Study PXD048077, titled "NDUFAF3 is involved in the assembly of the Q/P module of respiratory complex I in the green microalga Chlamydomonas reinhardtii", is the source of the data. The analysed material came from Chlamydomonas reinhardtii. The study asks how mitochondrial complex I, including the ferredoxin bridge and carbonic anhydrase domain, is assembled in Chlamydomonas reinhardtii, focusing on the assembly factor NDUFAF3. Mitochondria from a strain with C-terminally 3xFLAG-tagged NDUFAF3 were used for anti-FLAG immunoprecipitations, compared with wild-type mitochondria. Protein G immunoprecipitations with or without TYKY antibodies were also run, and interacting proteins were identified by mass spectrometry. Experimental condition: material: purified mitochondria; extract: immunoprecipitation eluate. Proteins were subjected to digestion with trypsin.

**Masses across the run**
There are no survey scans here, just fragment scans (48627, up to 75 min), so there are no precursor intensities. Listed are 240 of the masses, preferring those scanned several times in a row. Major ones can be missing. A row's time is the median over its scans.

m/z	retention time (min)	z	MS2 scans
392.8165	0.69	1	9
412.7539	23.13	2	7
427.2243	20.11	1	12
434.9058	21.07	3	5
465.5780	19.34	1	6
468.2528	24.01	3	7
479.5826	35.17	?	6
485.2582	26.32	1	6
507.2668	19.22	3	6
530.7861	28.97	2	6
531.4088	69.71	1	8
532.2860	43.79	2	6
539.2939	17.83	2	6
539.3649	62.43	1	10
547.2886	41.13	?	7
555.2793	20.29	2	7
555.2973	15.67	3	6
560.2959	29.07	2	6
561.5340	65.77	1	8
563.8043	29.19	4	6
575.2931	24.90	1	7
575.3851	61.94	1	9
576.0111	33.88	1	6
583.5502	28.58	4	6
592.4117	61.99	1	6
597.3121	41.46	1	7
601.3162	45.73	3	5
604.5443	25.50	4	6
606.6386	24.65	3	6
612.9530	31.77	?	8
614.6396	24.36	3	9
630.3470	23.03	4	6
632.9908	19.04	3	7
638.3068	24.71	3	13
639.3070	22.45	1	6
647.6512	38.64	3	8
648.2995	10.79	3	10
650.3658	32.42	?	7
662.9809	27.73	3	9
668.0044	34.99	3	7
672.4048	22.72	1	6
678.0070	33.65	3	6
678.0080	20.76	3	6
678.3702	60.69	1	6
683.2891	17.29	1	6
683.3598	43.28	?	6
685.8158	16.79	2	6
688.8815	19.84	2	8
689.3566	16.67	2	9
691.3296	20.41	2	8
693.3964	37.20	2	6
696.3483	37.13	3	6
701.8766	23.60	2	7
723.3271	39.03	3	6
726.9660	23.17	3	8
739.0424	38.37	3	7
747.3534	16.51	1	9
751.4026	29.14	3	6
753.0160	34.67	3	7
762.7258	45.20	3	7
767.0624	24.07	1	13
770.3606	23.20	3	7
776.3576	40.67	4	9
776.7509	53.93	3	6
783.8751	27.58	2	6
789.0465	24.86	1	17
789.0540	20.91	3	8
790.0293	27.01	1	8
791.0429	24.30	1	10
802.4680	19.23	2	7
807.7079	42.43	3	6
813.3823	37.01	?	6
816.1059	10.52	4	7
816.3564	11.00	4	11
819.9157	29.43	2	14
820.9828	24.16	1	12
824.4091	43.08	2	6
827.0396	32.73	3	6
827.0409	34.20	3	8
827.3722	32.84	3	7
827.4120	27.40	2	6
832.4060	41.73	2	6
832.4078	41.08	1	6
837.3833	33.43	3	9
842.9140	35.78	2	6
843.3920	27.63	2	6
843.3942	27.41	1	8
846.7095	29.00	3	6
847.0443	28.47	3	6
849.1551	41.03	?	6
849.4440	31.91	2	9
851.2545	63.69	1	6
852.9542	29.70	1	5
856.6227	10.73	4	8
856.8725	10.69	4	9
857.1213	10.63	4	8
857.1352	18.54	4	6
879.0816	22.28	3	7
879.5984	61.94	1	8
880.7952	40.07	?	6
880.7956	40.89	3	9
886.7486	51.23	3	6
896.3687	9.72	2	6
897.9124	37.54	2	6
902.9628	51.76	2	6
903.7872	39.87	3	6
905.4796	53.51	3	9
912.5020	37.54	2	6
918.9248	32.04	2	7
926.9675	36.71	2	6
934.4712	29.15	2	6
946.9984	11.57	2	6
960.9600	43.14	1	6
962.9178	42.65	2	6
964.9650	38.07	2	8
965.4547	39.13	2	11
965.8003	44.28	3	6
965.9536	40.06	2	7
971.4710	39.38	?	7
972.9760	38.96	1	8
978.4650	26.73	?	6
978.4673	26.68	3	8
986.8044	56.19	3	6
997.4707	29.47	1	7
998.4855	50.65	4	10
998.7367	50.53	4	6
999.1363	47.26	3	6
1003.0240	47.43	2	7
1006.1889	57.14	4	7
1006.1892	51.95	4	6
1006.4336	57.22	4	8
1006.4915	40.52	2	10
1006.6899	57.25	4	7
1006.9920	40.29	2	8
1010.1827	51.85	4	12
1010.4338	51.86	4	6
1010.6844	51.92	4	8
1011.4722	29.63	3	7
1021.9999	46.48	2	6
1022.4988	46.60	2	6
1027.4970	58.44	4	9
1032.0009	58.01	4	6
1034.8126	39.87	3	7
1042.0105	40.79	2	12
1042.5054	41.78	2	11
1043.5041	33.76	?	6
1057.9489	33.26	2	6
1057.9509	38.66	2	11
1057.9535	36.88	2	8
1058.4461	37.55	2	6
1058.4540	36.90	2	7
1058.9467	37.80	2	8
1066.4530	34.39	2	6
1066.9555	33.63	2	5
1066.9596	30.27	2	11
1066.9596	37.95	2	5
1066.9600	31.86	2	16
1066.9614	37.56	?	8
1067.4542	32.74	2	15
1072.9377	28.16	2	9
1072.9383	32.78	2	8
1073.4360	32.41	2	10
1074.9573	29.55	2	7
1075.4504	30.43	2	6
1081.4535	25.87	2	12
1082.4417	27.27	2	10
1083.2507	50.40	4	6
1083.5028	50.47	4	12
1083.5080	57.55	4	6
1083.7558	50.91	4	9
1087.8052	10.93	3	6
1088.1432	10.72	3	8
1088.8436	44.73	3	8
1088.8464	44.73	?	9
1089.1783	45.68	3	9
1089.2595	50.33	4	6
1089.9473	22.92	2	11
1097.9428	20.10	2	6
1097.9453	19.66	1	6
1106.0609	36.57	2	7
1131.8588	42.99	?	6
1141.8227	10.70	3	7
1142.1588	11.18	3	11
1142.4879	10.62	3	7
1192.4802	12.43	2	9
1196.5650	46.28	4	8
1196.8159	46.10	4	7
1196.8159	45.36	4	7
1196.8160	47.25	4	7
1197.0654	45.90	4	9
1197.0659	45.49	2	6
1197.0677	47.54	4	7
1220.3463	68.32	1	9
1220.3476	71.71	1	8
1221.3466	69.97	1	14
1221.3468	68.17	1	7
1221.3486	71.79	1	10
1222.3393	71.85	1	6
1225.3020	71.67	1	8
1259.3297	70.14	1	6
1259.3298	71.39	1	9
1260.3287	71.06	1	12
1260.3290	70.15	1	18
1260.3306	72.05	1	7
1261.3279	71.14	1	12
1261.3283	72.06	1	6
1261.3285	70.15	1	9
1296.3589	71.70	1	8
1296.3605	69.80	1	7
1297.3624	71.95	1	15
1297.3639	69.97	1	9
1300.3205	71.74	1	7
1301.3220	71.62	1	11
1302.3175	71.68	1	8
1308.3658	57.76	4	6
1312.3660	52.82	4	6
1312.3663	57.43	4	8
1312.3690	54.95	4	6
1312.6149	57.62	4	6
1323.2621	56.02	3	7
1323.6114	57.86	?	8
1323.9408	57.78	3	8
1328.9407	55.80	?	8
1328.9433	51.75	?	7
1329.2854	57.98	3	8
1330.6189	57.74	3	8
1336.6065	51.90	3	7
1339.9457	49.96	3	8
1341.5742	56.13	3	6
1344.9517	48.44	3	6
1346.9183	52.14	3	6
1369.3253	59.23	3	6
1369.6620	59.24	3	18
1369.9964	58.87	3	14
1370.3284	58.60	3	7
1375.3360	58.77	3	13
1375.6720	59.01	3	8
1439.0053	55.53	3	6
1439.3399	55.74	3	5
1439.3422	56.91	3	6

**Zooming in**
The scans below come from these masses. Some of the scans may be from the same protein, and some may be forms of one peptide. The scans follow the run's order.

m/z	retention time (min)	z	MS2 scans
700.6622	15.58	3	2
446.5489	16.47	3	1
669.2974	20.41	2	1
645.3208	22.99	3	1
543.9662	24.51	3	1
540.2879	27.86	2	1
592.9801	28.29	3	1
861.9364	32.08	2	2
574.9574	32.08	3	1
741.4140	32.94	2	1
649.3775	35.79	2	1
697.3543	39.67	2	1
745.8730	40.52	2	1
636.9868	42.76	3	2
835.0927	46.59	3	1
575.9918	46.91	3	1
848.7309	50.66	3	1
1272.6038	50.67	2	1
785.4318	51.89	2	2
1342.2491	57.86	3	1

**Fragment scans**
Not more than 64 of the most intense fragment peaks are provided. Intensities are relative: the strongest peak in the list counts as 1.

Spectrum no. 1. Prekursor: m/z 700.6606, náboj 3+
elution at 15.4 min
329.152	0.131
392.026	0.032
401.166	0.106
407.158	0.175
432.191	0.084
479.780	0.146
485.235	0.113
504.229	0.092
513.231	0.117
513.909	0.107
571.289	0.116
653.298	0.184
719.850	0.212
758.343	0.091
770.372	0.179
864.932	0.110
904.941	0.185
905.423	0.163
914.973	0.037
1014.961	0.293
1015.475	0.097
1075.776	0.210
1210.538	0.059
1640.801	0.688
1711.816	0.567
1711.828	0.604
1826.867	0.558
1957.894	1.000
Best hit: AAMDATTSDYDREKLQER [0.90]
Source protein: Mitochondrial chaperonin 60 (cpn60C, I2FKQ9)
Ions assigned: 1957.894: y16 | 1640.801: y13 | 1711.828: y14 | 1826.867: y15 | 1014.961: y17++ | 719.850: y11++ | 904.941: y15-H2O++ | 770.372: y12++ | 905.423: y15-NH3++ | 479.780: y7++

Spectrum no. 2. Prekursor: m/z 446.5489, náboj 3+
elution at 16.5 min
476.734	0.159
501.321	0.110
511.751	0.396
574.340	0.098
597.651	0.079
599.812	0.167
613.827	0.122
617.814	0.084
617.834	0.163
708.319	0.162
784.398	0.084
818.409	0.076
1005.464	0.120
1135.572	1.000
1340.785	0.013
Best hit: SDIASRC[+57.0215]EMIR [0.90]
Source protein: Mitochondrial chaperonin 60 (cpn60C, I2FKQ9)
Ions assigned: 1135.572: y9 | 511.751: y8++ | 708.319: y5 | 1005.464: y8-NH3

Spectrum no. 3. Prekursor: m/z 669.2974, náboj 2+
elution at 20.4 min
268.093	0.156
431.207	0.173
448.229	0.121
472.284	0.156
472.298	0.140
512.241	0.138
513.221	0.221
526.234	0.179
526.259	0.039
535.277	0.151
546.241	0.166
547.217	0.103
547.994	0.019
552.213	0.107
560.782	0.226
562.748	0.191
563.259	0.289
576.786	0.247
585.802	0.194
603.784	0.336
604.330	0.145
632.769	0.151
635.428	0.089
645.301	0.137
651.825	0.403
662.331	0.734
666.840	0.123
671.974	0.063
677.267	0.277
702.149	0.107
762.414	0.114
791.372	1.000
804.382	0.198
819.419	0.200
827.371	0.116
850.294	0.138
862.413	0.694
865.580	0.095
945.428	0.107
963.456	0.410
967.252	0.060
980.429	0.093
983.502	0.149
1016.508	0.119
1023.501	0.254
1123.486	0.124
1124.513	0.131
Best hit: VDC[+57.0215]TAEVDLC[+57.0215]R [0.99]
Source protein: Thioredoxin domain-containing protein (CHLRE_02g104350v5, A0A2K3E2I4)
Ions assigned: 791.372: y6 | 662.331: y5 | 862.413: y7 | 963.456: y8 | 563.259: y4 | 431.207: y3-NH3 | 645.301: y5-NH3 | 1123.486: y9 | 448.229: y3 | 547.217: b5

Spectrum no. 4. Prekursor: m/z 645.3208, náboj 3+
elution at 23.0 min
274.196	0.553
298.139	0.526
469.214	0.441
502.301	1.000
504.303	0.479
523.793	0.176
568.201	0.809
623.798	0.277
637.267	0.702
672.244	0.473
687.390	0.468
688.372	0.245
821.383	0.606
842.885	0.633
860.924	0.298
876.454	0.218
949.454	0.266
Best hit: LTSQKFEDPAEGEEVVR [0.60]
Source protein: H(+)-transporting two-sector ATPase (CHLRE_10g461050v5, A8I164), if the peptide is right
Ions assigned: 502.301: y4 | 298.139: int PAE | 687.390: b6-H2O | 623.798: b11++ | 949.454: b8 | 688.372: y6

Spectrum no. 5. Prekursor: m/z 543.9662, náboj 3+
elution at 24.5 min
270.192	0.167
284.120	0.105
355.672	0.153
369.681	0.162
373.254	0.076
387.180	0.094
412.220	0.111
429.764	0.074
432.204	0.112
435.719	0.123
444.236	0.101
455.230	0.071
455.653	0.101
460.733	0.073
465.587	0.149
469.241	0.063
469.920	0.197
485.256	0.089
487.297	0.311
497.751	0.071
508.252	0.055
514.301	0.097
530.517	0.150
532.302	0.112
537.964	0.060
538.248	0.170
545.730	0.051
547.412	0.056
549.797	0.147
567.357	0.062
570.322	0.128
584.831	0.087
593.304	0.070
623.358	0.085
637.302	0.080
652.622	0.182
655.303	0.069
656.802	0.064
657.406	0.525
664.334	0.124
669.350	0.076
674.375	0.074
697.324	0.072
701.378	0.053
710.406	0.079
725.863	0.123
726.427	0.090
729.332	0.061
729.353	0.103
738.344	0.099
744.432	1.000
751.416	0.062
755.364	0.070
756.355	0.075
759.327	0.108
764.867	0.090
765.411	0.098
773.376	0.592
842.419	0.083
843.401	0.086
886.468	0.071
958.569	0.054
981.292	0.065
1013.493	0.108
Best hit: QATKDAGTISGLNVVR [0.90]
Source protein: Uncharacterized protein (CHLRE_02g080600v5, A0A2K3E0I1)
Ions assigned: 744.432: y7 | 773.376: b8 | 657.406: y6 | 487.297: y4 | 412.220: b4-NH3 | 1013.493: b11-NH3 | 284.120: b3-NH3 | 726.427: y7-H2O | 373.254: y3 | 756.355: b8-NH3 | 886.468: b9 | 755.364: b8-H2O | 655.303: b7-NH3 | 751.416: y15++ | 537.964: precursor-H2O+++ | 958.569: y9

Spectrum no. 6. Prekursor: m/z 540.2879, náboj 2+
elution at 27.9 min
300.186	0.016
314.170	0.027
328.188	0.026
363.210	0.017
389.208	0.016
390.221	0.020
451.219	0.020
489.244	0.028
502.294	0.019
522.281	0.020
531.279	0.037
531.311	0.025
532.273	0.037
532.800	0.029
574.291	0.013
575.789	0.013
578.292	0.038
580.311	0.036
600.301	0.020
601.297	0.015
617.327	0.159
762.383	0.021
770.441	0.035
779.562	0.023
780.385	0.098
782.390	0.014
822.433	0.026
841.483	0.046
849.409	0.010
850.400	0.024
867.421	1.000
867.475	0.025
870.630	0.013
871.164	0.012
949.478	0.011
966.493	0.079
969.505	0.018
Best hit: LVSYDIVDR [0.99]
Source protein: Uncharacterized protein (CHLRE_02g080600v5, A0A2K3E0I1)
Ions assigned: 867.421: y7 | 617.327: y5 | 780.385: y6 | 966.493: y8 | 578.292: b5 | 531.279: precursor-H2O++ | 328.188: int DIV | 850.400: y7-NH3 | 762.383: y6-H2O | 600.301: y5-NH3 | 502.294: y4 | 389.208: y3 | 300.186: b3 | 949.478: y8-NH3 | 849.409: y7-H2O

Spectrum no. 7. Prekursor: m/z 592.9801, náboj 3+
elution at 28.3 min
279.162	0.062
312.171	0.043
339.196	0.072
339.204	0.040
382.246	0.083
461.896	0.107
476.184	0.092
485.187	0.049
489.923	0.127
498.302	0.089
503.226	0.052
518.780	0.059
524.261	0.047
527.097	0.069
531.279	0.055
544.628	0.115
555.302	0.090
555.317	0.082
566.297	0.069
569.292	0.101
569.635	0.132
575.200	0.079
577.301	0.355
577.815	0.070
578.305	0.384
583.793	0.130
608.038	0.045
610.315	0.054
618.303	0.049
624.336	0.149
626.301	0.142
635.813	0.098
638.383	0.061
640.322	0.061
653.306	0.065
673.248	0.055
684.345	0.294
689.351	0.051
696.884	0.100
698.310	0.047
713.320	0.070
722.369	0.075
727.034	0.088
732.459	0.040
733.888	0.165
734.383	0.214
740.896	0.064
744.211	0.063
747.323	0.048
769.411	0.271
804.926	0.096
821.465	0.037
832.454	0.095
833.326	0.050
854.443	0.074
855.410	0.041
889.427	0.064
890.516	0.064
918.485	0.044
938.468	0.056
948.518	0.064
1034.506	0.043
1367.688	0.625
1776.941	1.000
Best hit: APAAVVDPLAPEEEGRR [0.90]
Source protein: Uncharacterized protein (CHLRE_01g025400v5, A0A2K3E6E5)
Ions assigned: 1367.688: y12 | 577.301: y10++ | 684.345: y12++ | 769.411: y14++ | 734.383: y13++ isotope | 733.888: y13++ | 624.336: b7 | 626.301: y11-NH3++ | 804.926: y15++ | 485.187: int PEEE | 698.310: int PEEEGR | 855.410: y7-NH3 | 339.204: int PAAV

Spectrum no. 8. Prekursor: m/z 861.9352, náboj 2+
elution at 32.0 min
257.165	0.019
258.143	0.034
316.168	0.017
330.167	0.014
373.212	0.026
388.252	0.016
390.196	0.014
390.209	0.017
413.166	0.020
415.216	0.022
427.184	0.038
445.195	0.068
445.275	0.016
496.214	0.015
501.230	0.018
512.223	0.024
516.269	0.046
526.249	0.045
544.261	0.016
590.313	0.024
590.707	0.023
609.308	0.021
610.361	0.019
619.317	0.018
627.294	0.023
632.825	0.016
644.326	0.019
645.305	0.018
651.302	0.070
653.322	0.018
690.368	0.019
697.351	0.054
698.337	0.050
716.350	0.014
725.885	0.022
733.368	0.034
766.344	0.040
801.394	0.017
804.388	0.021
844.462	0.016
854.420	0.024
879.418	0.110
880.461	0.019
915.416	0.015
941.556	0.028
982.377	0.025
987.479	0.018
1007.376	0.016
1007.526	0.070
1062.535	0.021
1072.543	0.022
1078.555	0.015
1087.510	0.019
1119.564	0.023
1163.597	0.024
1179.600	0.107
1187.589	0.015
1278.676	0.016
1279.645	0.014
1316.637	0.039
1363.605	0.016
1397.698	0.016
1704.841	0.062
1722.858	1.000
Best hit: TLDDVTAKLDNFDQK [0.99]
Source protein: Mitochondrial chaperonin 60 (cpn60C, I2FKQ9)
Ions assigned: 1722.858: precursor | 879.418: y7 | 1179.600: y10 | 1007.526: y8 | 651.302: y5 | 445.195: b4 | 697.351: y12++ | 698.337: b7-H2O | 516.269: a5 | 526.249: b5-H2O | 766.344: y6 | 1316.637: b12-NH3 | 427.184: b4-H2O | 258.143: y2-NH3 | 590.313: y10++ | 627.294: b6-H2O | 1072.543: b10 | 645.305: b6 | 544.261: b5 | 1278.676: y11 | 1078.555: y9 | 716.350: b7 | 330.167: b3 | 390.196: y3

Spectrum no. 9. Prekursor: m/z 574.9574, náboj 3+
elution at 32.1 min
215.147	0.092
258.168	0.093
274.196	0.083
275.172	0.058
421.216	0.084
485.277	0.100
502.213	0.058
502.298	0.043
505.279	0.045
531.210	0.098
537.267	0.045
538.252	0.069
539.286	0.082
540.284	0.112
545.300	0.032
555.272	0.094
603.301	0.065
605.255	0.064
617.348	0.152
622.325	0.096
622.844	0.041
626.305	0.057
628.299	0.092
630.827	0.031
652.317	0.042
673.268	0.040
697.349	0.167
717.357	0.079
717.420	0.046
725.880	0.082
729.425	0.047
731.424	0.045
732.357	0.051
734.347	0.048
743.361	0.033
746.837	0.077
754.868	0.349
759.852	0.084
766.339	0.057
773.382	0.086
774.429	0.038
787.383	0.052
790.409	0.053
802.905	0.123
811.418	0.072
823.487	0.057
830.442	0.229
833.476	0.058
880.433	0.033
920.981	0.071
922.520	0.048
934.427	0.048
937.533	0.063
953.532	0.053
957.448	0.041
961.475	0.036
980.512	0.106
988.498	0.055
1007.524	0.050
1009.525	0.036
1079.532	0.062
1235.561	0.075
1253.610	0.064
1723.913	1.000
The same neutral mass as scan 8, at another charge and at about the same time. The peaks in common include that scan's y6, y8 and y12++.
Best hit: TLDDVTAKLDNFDQK [0.99]
Source protein: Mitochondrial chaperonin 60 (cpn60C, I2FKQ9)
Ions assigned: 754.868: y13++ | 697.349: y12++ | 802.905: y14-NH3++ | 811.418: y14++ | 275.172: y2 | 766.339: y6 | 1007.524: y8 | 537.267: y4 | 630.827: y11-H2O++

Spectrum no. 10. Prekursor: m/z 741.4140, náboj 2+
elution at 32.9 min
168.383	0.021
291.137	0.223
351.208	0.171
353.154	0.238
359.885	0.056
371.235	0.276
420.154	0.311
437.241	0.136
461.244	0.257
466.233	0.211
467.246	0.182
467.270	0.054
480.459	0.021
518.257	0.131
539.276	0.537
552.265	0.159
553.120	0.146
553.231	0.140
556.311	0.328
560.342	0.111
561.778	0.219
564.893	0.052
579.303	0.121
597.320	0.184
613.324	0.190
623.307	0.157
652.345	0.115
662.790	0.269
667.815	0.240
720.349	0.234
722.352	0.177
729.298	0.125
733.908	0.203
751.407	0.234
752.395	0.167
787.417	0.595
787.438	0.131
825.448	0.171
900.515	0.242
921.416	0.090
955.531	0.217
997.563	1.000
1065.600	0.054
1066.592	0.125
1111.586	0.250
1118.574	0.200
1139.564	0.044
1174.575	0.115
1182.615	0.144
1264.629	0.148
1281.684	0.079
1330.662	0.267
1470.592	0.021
Best hit: VTVANPLPEDVTVK [0.90]
Source protein: Uncharacterized protein (CHLRE_01g025400v5, A0A2K3E6E5)
Ions assigned: 997.563: y9 | 787.417: y7 | 556.311: y10++ | 371.235: b4 | 1111.586: y10 | 900.515: y8 | 1118.574: b11-NH3 | 552.265: int PLPED | 1182.615: y11 | 437.241: int PLPE | 1281.684: y12 | 467.270: b5-H2O

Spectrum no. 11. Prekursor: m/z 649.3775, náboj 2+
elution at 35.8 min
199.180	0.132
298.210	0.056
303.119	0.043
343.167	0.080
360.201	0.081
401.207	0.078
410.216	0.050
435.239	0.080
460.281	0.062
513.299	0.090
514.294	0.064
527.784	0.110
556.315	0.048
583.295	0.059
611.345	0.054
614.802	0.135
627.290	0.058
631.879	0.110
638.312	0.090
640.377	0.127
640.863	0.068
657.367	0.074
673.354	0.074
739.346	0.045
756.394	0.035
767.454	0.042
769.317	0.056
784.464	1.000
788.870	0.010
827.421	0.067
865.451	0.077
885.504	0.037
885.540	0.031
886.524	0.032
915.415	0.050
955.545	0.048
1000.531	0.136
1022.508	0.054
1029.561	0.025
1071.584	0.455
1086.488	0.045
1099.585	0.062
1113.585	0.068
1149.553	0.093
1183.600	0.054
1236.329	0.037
Best hit: LLADTPLLTGQR [0.99]
Source protein: H(+)-transporting two-sector ATPase (CHLRE_10g461050v5, A8I164)
Ions assigned: 784.464: y7 | 1071.584: y10 | 1000.531: y9 | 199.180: a2 | 640.377: precursor-H2O++ | 527.784: y10-NH3++ | 360.201: y3 | 343.167: y3-NH3 | 640.863: precursor-NH3++ | 514.294: b5 | 298.210: b3 | 611.345: b6 | 556.315: y5-H2O | 767.454: y7-NH3 | 885.504: y8

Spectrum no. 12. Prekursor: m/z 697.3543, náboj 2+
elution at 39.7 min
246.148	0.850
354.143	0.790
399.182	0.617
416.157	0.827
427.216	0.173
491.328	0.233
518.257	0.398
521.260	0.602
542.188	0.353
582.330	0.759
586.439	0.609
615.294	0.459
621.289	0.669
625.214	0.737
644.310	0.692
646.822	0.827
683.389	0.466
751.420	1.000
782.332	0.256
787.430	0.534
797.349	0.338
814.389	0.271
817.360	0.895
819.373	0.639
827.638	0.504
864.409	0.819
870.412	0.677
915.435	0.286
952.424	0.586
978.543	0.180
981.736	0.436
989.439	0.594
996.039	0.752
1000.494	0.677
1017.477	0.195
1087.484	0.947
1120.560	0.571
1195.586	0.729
Best hit: TPGC[+57.0215]NLAGFVMVK [0.85]
Source protein: Thioredoxin domain-containing protein (CHLRE_02g104350v5, A0A2K3E2I4)
Ions assigned: 751.420: y7 | 416.157: b4 | 646.822: y12++ | 1195.586: y11 | 1017.477: b10 | 978.543: y9

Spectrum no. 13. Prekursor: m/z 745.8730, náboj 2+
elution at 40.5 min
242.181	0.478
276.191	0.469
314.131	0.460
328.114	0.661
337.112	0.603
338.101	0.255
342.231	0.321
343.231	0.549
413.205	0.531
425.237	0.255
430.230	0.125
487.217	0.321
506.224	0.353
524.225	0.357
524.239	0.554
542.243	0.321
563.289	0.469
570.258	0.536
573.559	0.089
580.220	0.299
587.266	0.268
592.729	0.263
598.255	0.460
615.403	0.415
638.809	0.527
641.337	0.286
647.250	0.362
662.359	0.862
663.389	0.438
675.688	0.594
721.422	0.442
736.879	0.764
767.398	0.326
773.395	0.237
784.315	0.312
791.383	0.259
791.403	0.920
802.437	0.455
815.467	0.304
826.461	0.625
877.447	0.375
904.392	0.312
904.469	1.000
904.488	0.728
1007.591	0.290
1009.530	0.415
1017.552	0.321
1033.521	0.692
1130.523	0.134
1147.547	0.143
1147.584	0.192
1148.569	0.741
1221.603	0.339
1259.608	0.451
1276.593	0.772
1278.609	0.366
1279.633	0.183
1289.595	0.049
Best hit: TLENELEVVEGMK [0.99]
Source protein: Mitochondrial chaperonin 60 (cpn60C, I2FKQ9)
Ions assigned: 791.403: y7 | 662.359: y6 | 1276.593: y11 | 736.879: precursor-H2O++ | 904.488: y8 | 1033.521: y9 | 638.809: y11++ | 563.289: y5 | 1259.608: y11-NH3 | 1009.530: b9-H2O | 587.266: b5 | 773.395: y7-H2O | 1147.584: y10 | 1130.523: y10-NH3

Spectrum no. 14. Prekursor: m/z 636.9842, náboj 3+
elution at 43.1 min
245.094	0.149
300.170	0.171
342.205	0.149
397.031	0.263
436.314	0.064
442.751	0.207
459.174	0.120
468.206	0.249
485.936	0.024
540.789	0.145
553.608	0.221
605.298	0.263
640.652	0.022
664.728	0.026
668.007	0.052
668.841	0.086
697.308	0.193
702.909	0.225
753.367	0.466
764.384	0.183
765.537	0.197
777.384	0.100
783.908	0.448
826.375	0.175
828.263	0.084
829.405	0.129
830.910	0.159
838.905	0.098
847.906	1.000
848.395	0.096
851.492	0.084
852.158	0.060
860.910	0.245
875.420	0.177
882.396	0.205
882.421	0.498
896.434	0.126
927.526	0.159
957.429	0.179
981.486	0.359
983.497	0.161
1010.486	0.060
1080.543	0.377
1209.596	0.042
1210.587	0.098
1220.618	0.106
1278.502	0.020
Against scan 13, this peptide measures about 418.20 Da heavier. Moved by the same mass, divided by the ion's charge: scan 13's y5 to 981.486 (y8 here), y6 to 1080.543 (y9 here), y7 to 1209.596 (y10 here), y11++ to 847.906 (y14++ here).
Best hit: TLENELEVVEGMKFDR [0.90]
Source protein: Mitochondrial chaperonin 60 (cpn60C, I2FKQ9)
Ions assigned: 847.906: y14++ | 882.421: y7 | 753.367: y6 | 1080.543: y9 | 981.486: y8 | 605.298: y10++ | 342.205: int LEV | 540.789: y9++ | 829.405: b7 | 838.905: y14-H2O++ | 1010.486: b9-NH3 | 1209.596: y10

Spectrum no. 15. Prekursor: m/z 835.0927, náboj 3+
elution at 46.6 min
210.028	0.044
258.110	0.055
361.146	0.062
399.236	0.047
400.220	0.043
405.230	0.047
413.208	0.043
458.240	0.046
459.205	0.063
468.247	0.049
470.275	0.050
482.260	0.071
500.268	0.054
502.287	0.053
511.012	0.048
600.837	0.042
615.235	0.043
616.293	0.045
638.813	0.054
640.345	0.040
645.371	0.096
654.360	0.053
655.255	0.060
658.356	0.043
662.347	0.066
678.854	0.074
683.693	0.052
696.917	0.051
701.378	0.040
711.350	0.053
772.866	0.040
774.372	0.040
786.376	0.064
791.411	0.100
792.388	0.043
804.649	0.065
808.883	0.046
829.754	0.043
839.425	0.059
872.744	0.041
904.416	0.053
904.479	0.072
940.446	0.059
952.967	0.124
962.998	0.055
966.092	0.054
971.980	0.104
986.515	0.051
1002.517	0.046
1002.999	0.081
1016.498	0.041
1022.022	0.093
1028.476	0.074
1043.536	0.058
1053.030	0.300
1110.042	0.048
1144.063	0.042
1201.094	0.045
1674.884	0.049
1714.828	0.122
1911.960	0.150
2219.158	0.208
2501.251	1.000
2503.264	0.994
Relative to scan 13, the neutral mass is about 1012.52 Da heavier. Recurring here: that scan's y6, y7, y8 and y11++.
Best hit: EGVITVNDGKTLENELEVVEGMK [0.90]
Source protein: Mitochondrial chaperonin 60 (cpn60C, I2FKQ9)
Ions assigned: 2503.264: precursor | 1053.030: y19++ | 952.967: y17++ | 791.411: y7 | 678.854: b13++ | 904.479: y8 | 482.260: b5-H2O | 662.347: y6 | 638.813: y11++ | 500.268: b5 | 1002.517: y18++ | 1016.498: y9-NH3 | 774.372: y7-NH3

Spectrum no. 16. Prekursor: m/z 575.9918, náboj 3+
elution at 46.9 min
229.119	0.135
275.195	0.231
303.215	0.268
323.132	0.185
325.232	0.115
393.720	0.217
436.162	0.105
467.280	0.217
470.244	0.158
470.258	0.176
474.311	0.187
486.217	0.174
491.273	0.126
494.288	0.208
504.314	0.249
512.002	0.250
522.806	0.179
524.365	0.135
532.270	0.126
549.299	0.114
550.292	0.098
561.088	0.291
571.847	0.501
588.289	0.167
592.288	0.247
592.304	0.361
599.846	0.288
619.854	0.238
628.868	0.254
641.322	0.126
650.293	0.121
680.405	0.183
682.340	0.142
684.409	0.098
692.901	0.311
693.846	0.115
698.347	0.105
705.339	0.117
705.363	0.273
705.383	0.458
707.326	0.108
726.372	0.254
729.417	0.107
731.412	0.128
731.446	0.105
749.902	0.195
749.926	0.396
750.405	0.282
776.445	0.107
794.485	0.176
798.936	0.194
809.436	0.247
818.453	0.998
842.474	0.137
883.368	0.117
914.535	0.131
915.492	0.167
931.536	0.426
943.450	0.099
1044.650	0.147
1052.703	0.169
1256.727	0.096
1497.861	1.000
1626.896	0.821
Best hit: VELENPLILIC[+57.0215]EKR [0.99]
Source protein: Mitochondrial chaperonin 60 (cpn60C, I2FKQ9)
Ions assigned: 1497.861: y12 | 818.453: y6 | 1626.896: y13 | 931.536: y7 | 705.363: y5 | 303.215: y2 | 592.288: y4 | 619.854: y10-NH3++ | 522.806: y8++ | 486.217: int ELEN | 682.340: b6 | 229.119: b2

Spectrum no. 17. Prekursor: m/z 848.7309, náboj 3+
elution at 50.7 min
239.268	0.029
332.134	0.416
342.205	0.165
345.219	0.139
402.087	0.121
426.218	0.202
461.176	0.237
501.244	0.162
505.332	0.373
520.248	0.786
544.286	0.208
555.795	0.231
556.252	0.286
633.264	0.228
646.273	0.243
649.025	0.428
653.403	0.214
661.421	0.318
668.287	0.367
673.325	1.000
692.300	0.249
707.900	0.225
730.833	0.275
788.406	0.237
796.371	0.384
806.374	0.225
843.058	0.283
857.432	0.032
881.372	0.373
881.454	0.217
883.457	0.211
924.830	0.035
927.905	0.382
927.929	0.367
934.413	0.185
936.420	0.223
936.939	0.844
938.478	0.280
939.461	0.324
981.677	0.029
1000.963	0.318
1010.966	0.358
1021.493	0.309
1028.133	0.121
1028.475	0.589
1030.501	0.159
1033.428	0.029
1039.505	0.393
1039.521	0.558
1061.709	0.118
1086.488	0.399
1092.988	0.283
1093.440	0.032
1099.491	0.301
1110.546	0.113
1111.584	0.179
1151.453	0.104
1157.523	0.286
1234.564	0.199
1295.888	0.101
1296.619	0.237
Best hit: VLEMAEPQMGYNAATGEFVDMIK [0.90]
Source protein: Mitochondrial chaperonin 60 (cpn60C, I2FKQ9)
Ions assigned: 673.325: b6 | 1086.488: b10 | 1039.505: y9 | 927.929: y17-NH3++ | 1000.963: y18++ | 1021.493: y9-H2O | 1157.523: y21-H2O++ | 843.058: precursor-NH3+++ | 1092.988: y20-H2O++ | 938.478: y8 | 936.420: y17++ | 881.454: y7 | 544.286: b5 | 342.205: b3 | 1110.546: y10

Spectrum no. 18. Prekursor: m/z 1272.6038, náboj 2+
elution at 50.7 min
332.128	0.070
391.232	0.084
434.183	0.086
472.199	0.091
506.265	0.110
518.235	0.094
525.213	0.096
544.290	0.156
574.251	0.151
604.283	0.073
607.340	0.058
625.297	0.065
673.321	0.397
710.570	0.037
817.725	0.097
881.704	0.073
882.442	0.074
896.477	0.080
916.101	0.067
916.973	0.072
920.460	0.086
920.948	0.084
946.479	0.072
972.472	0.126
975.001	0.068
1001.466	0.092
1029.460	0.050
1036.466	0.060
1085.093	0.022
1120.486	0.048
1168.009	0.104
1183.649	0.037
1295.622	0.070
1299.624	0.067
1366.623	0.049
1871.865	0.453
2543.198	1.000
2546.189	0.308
Best hit: VLEMAEPQMGYNAATGEFVDMIK [0.90]
Source protein: Mitochondrial chaperonin 60 (cpn60C, I2FKQ9)
Ions assigned: 1871.865: y17 | 673.321: b6 | 544.290: b5 | 506.265: y4 | 920.460: y8-H2O | 391.232: y3 | 332.128: int EMA | 1295.622: y12 | 1036.466: y19++ | 1029.460: b9

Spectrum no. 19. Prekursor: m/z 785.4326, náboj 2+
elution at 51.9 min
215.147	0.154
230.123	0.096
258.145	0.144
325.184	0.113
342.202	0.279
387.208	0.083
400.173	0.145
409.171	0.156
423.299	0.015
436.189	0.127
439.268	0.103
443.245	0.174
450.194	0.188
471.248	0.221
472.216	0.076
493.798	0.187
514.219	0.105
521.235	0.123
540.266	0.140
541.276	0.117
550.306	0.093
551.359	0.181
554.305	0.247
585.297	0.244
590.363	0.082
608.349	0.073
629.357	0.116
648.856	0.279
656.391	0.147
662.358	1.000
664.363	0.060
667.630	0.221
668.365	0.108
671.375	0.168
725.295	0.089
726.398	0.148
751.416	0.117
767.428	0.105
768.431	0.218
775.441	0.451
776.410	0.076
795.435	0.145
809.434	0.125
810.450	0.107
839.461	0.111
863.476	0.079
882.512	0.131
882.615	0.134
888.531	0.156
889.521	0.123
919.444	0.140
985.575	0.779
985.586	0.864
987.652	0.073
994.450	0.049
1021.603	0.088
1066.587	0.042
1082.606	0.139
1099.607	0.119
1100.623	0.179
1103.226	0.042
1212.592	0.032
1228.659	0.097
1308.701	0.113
Compared with scan 16, this peptide measures about 156.10 Da lighter. Shifted by that mass: scan 16's y4 to 436.189 (y3 here), y6 to 662.358 (y5 here), y7 to 775.441 (y6 here).
Best hit: VELENPLILIC[+57.0215]EK [0.99]
Source protein: Mitochondrial chaperonin 60 (cpn60C, I2FKQ9)
Ions assigned: 662.358: y5 | 985.575: y8 | 775.441: y6 | 342.202: b3 | 585.297: b5 | 471.248: b4 | 671.375: y11++ | 888.531: y7 | 795.435: b7 | 258.145: y2-H2O | 1082.606: y9-NH3 | 436.189: y3 | 1099.607: y9 | 767.428: a7 | 1228.659: y10 | 550.306: y9++ | 1021.603: b9 | 387.208: int LIC[+57.0215]

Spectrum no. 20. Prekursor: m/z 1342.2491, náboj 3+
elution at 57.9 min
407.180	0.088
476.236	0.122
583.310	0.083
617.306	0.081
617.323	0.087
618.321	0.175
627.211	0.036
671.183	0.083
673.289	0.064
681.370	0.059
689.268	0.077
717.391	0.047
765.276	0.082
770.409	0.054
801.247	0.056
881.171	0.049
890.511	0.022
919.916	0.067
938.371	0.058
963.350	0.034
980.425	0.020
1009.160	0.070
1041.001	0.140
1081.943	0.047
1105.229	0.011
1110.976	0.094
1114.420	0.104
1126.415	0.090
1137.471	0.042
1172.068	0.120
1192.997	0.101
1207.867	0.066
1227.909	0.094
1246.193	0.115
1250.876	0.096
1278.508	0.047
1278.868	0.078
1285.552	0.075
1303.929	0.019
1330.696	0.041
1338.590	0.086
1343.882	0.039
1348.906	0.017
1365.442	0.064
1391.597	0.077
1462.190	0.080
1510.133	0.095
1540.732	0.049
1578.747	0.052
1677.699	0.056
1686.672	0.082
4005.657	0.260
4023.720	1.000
Best hit: unknown

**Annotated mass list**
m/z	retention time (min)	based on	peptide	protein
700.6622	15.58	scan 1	AAMDATTSDYDREKLQER	cpn60C
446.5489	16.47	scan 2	SDIASRC[+57.0215]EMIR	cpn60C
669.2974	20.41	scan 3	VDC[+57.0215]TAEVDLC[+57.0215]R	Thioredoxin domain-containing protein (A0A2K3E2I4)
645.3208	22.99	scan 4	LTSQKFEDPAEGEEVVR (uncertain)	H(+)-transporting two-sector ATPase (A8I164), if the peptide is right
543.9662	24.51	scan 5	QATKDAGTISGLNVVR	Uncharacterized protein (A0A2K3E0I1)
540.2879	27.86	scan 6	LVSYDIVDR	Uncharacterized protein (A0A2K3E0I1)
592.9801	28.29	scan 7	APAAVVDPLAPEEEGRR	Uncharacterized protein (A0A2K3E6E5)
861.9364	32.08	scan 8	TLDDVTAKLDNFDQK	cpn60C
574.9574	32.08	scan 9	TLDDVTAKLDNFDQK	cpn60C
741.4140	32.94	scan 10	VTVANPLPEDVTVK	Uncharacterized protein (A0A2K3E6E5)
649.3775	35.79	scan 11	LLADTPLLTGQR	H(+)-transporting two-sector ATPase (A8I164)
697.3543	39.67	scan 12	TPGC[+57.0215]NLAGFVMVK	Thioredoxin domain-containing protein (A0A2K3E2I4)
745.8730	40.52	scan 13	TLENELEVVEGMK	cpn60C
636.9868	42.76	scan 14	TLENELEVVEGMKFDR	cpn60C
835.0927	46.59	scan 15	EGVITVNDGKTLENELEVVEGMK	cpn60C
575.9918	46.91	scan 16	VELENPLILIC[+57.0215]EKR	cpn60C
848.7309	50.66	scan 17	VLEMAEPQMGYNAATGEFVDMIK	cpn60C
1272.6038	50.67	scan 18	VLEMAEPQMGYNAATGEFVDMIK	cpn60C
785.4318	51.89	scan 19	VELENPLILIC[+57.0215]EK	cpn60C
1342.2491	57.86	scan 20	unlabelled	-

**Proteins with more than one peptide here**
- Scans 1, 2, 8, 9, 13, 14, 15, 16, 17, 18 and 19: 9 peptides of Mitochondrial chaperonin 60 (cpn60C, I2FKQ9). These scans cover residues 199-224, 240-253, 367-395, 452-466 and 498-520 of its 571 residues.
- Scans 3 and 12: 2 peptides of Thioredoxin domain-containing protein (CHLRE_02g104350v5, A0A2K3E2I4). These scans cover residues 209-219 and 286-298 of its 476 residues.
- Scans 5 and 6: 2 peptides of Uncharacterized protein (CHLRE_02g080600v5, A0A2K3E0I1). These scans cover residues 142-150 and 209-224 of its 686 residues.
- Scans 7 and 10: 2 peptides of Uncharacterized protein (CHLRE_01g025400v5, A0A2K3E6E5). These scans cover residues 1613-1629 and 4639-4652 of its 4929 residues.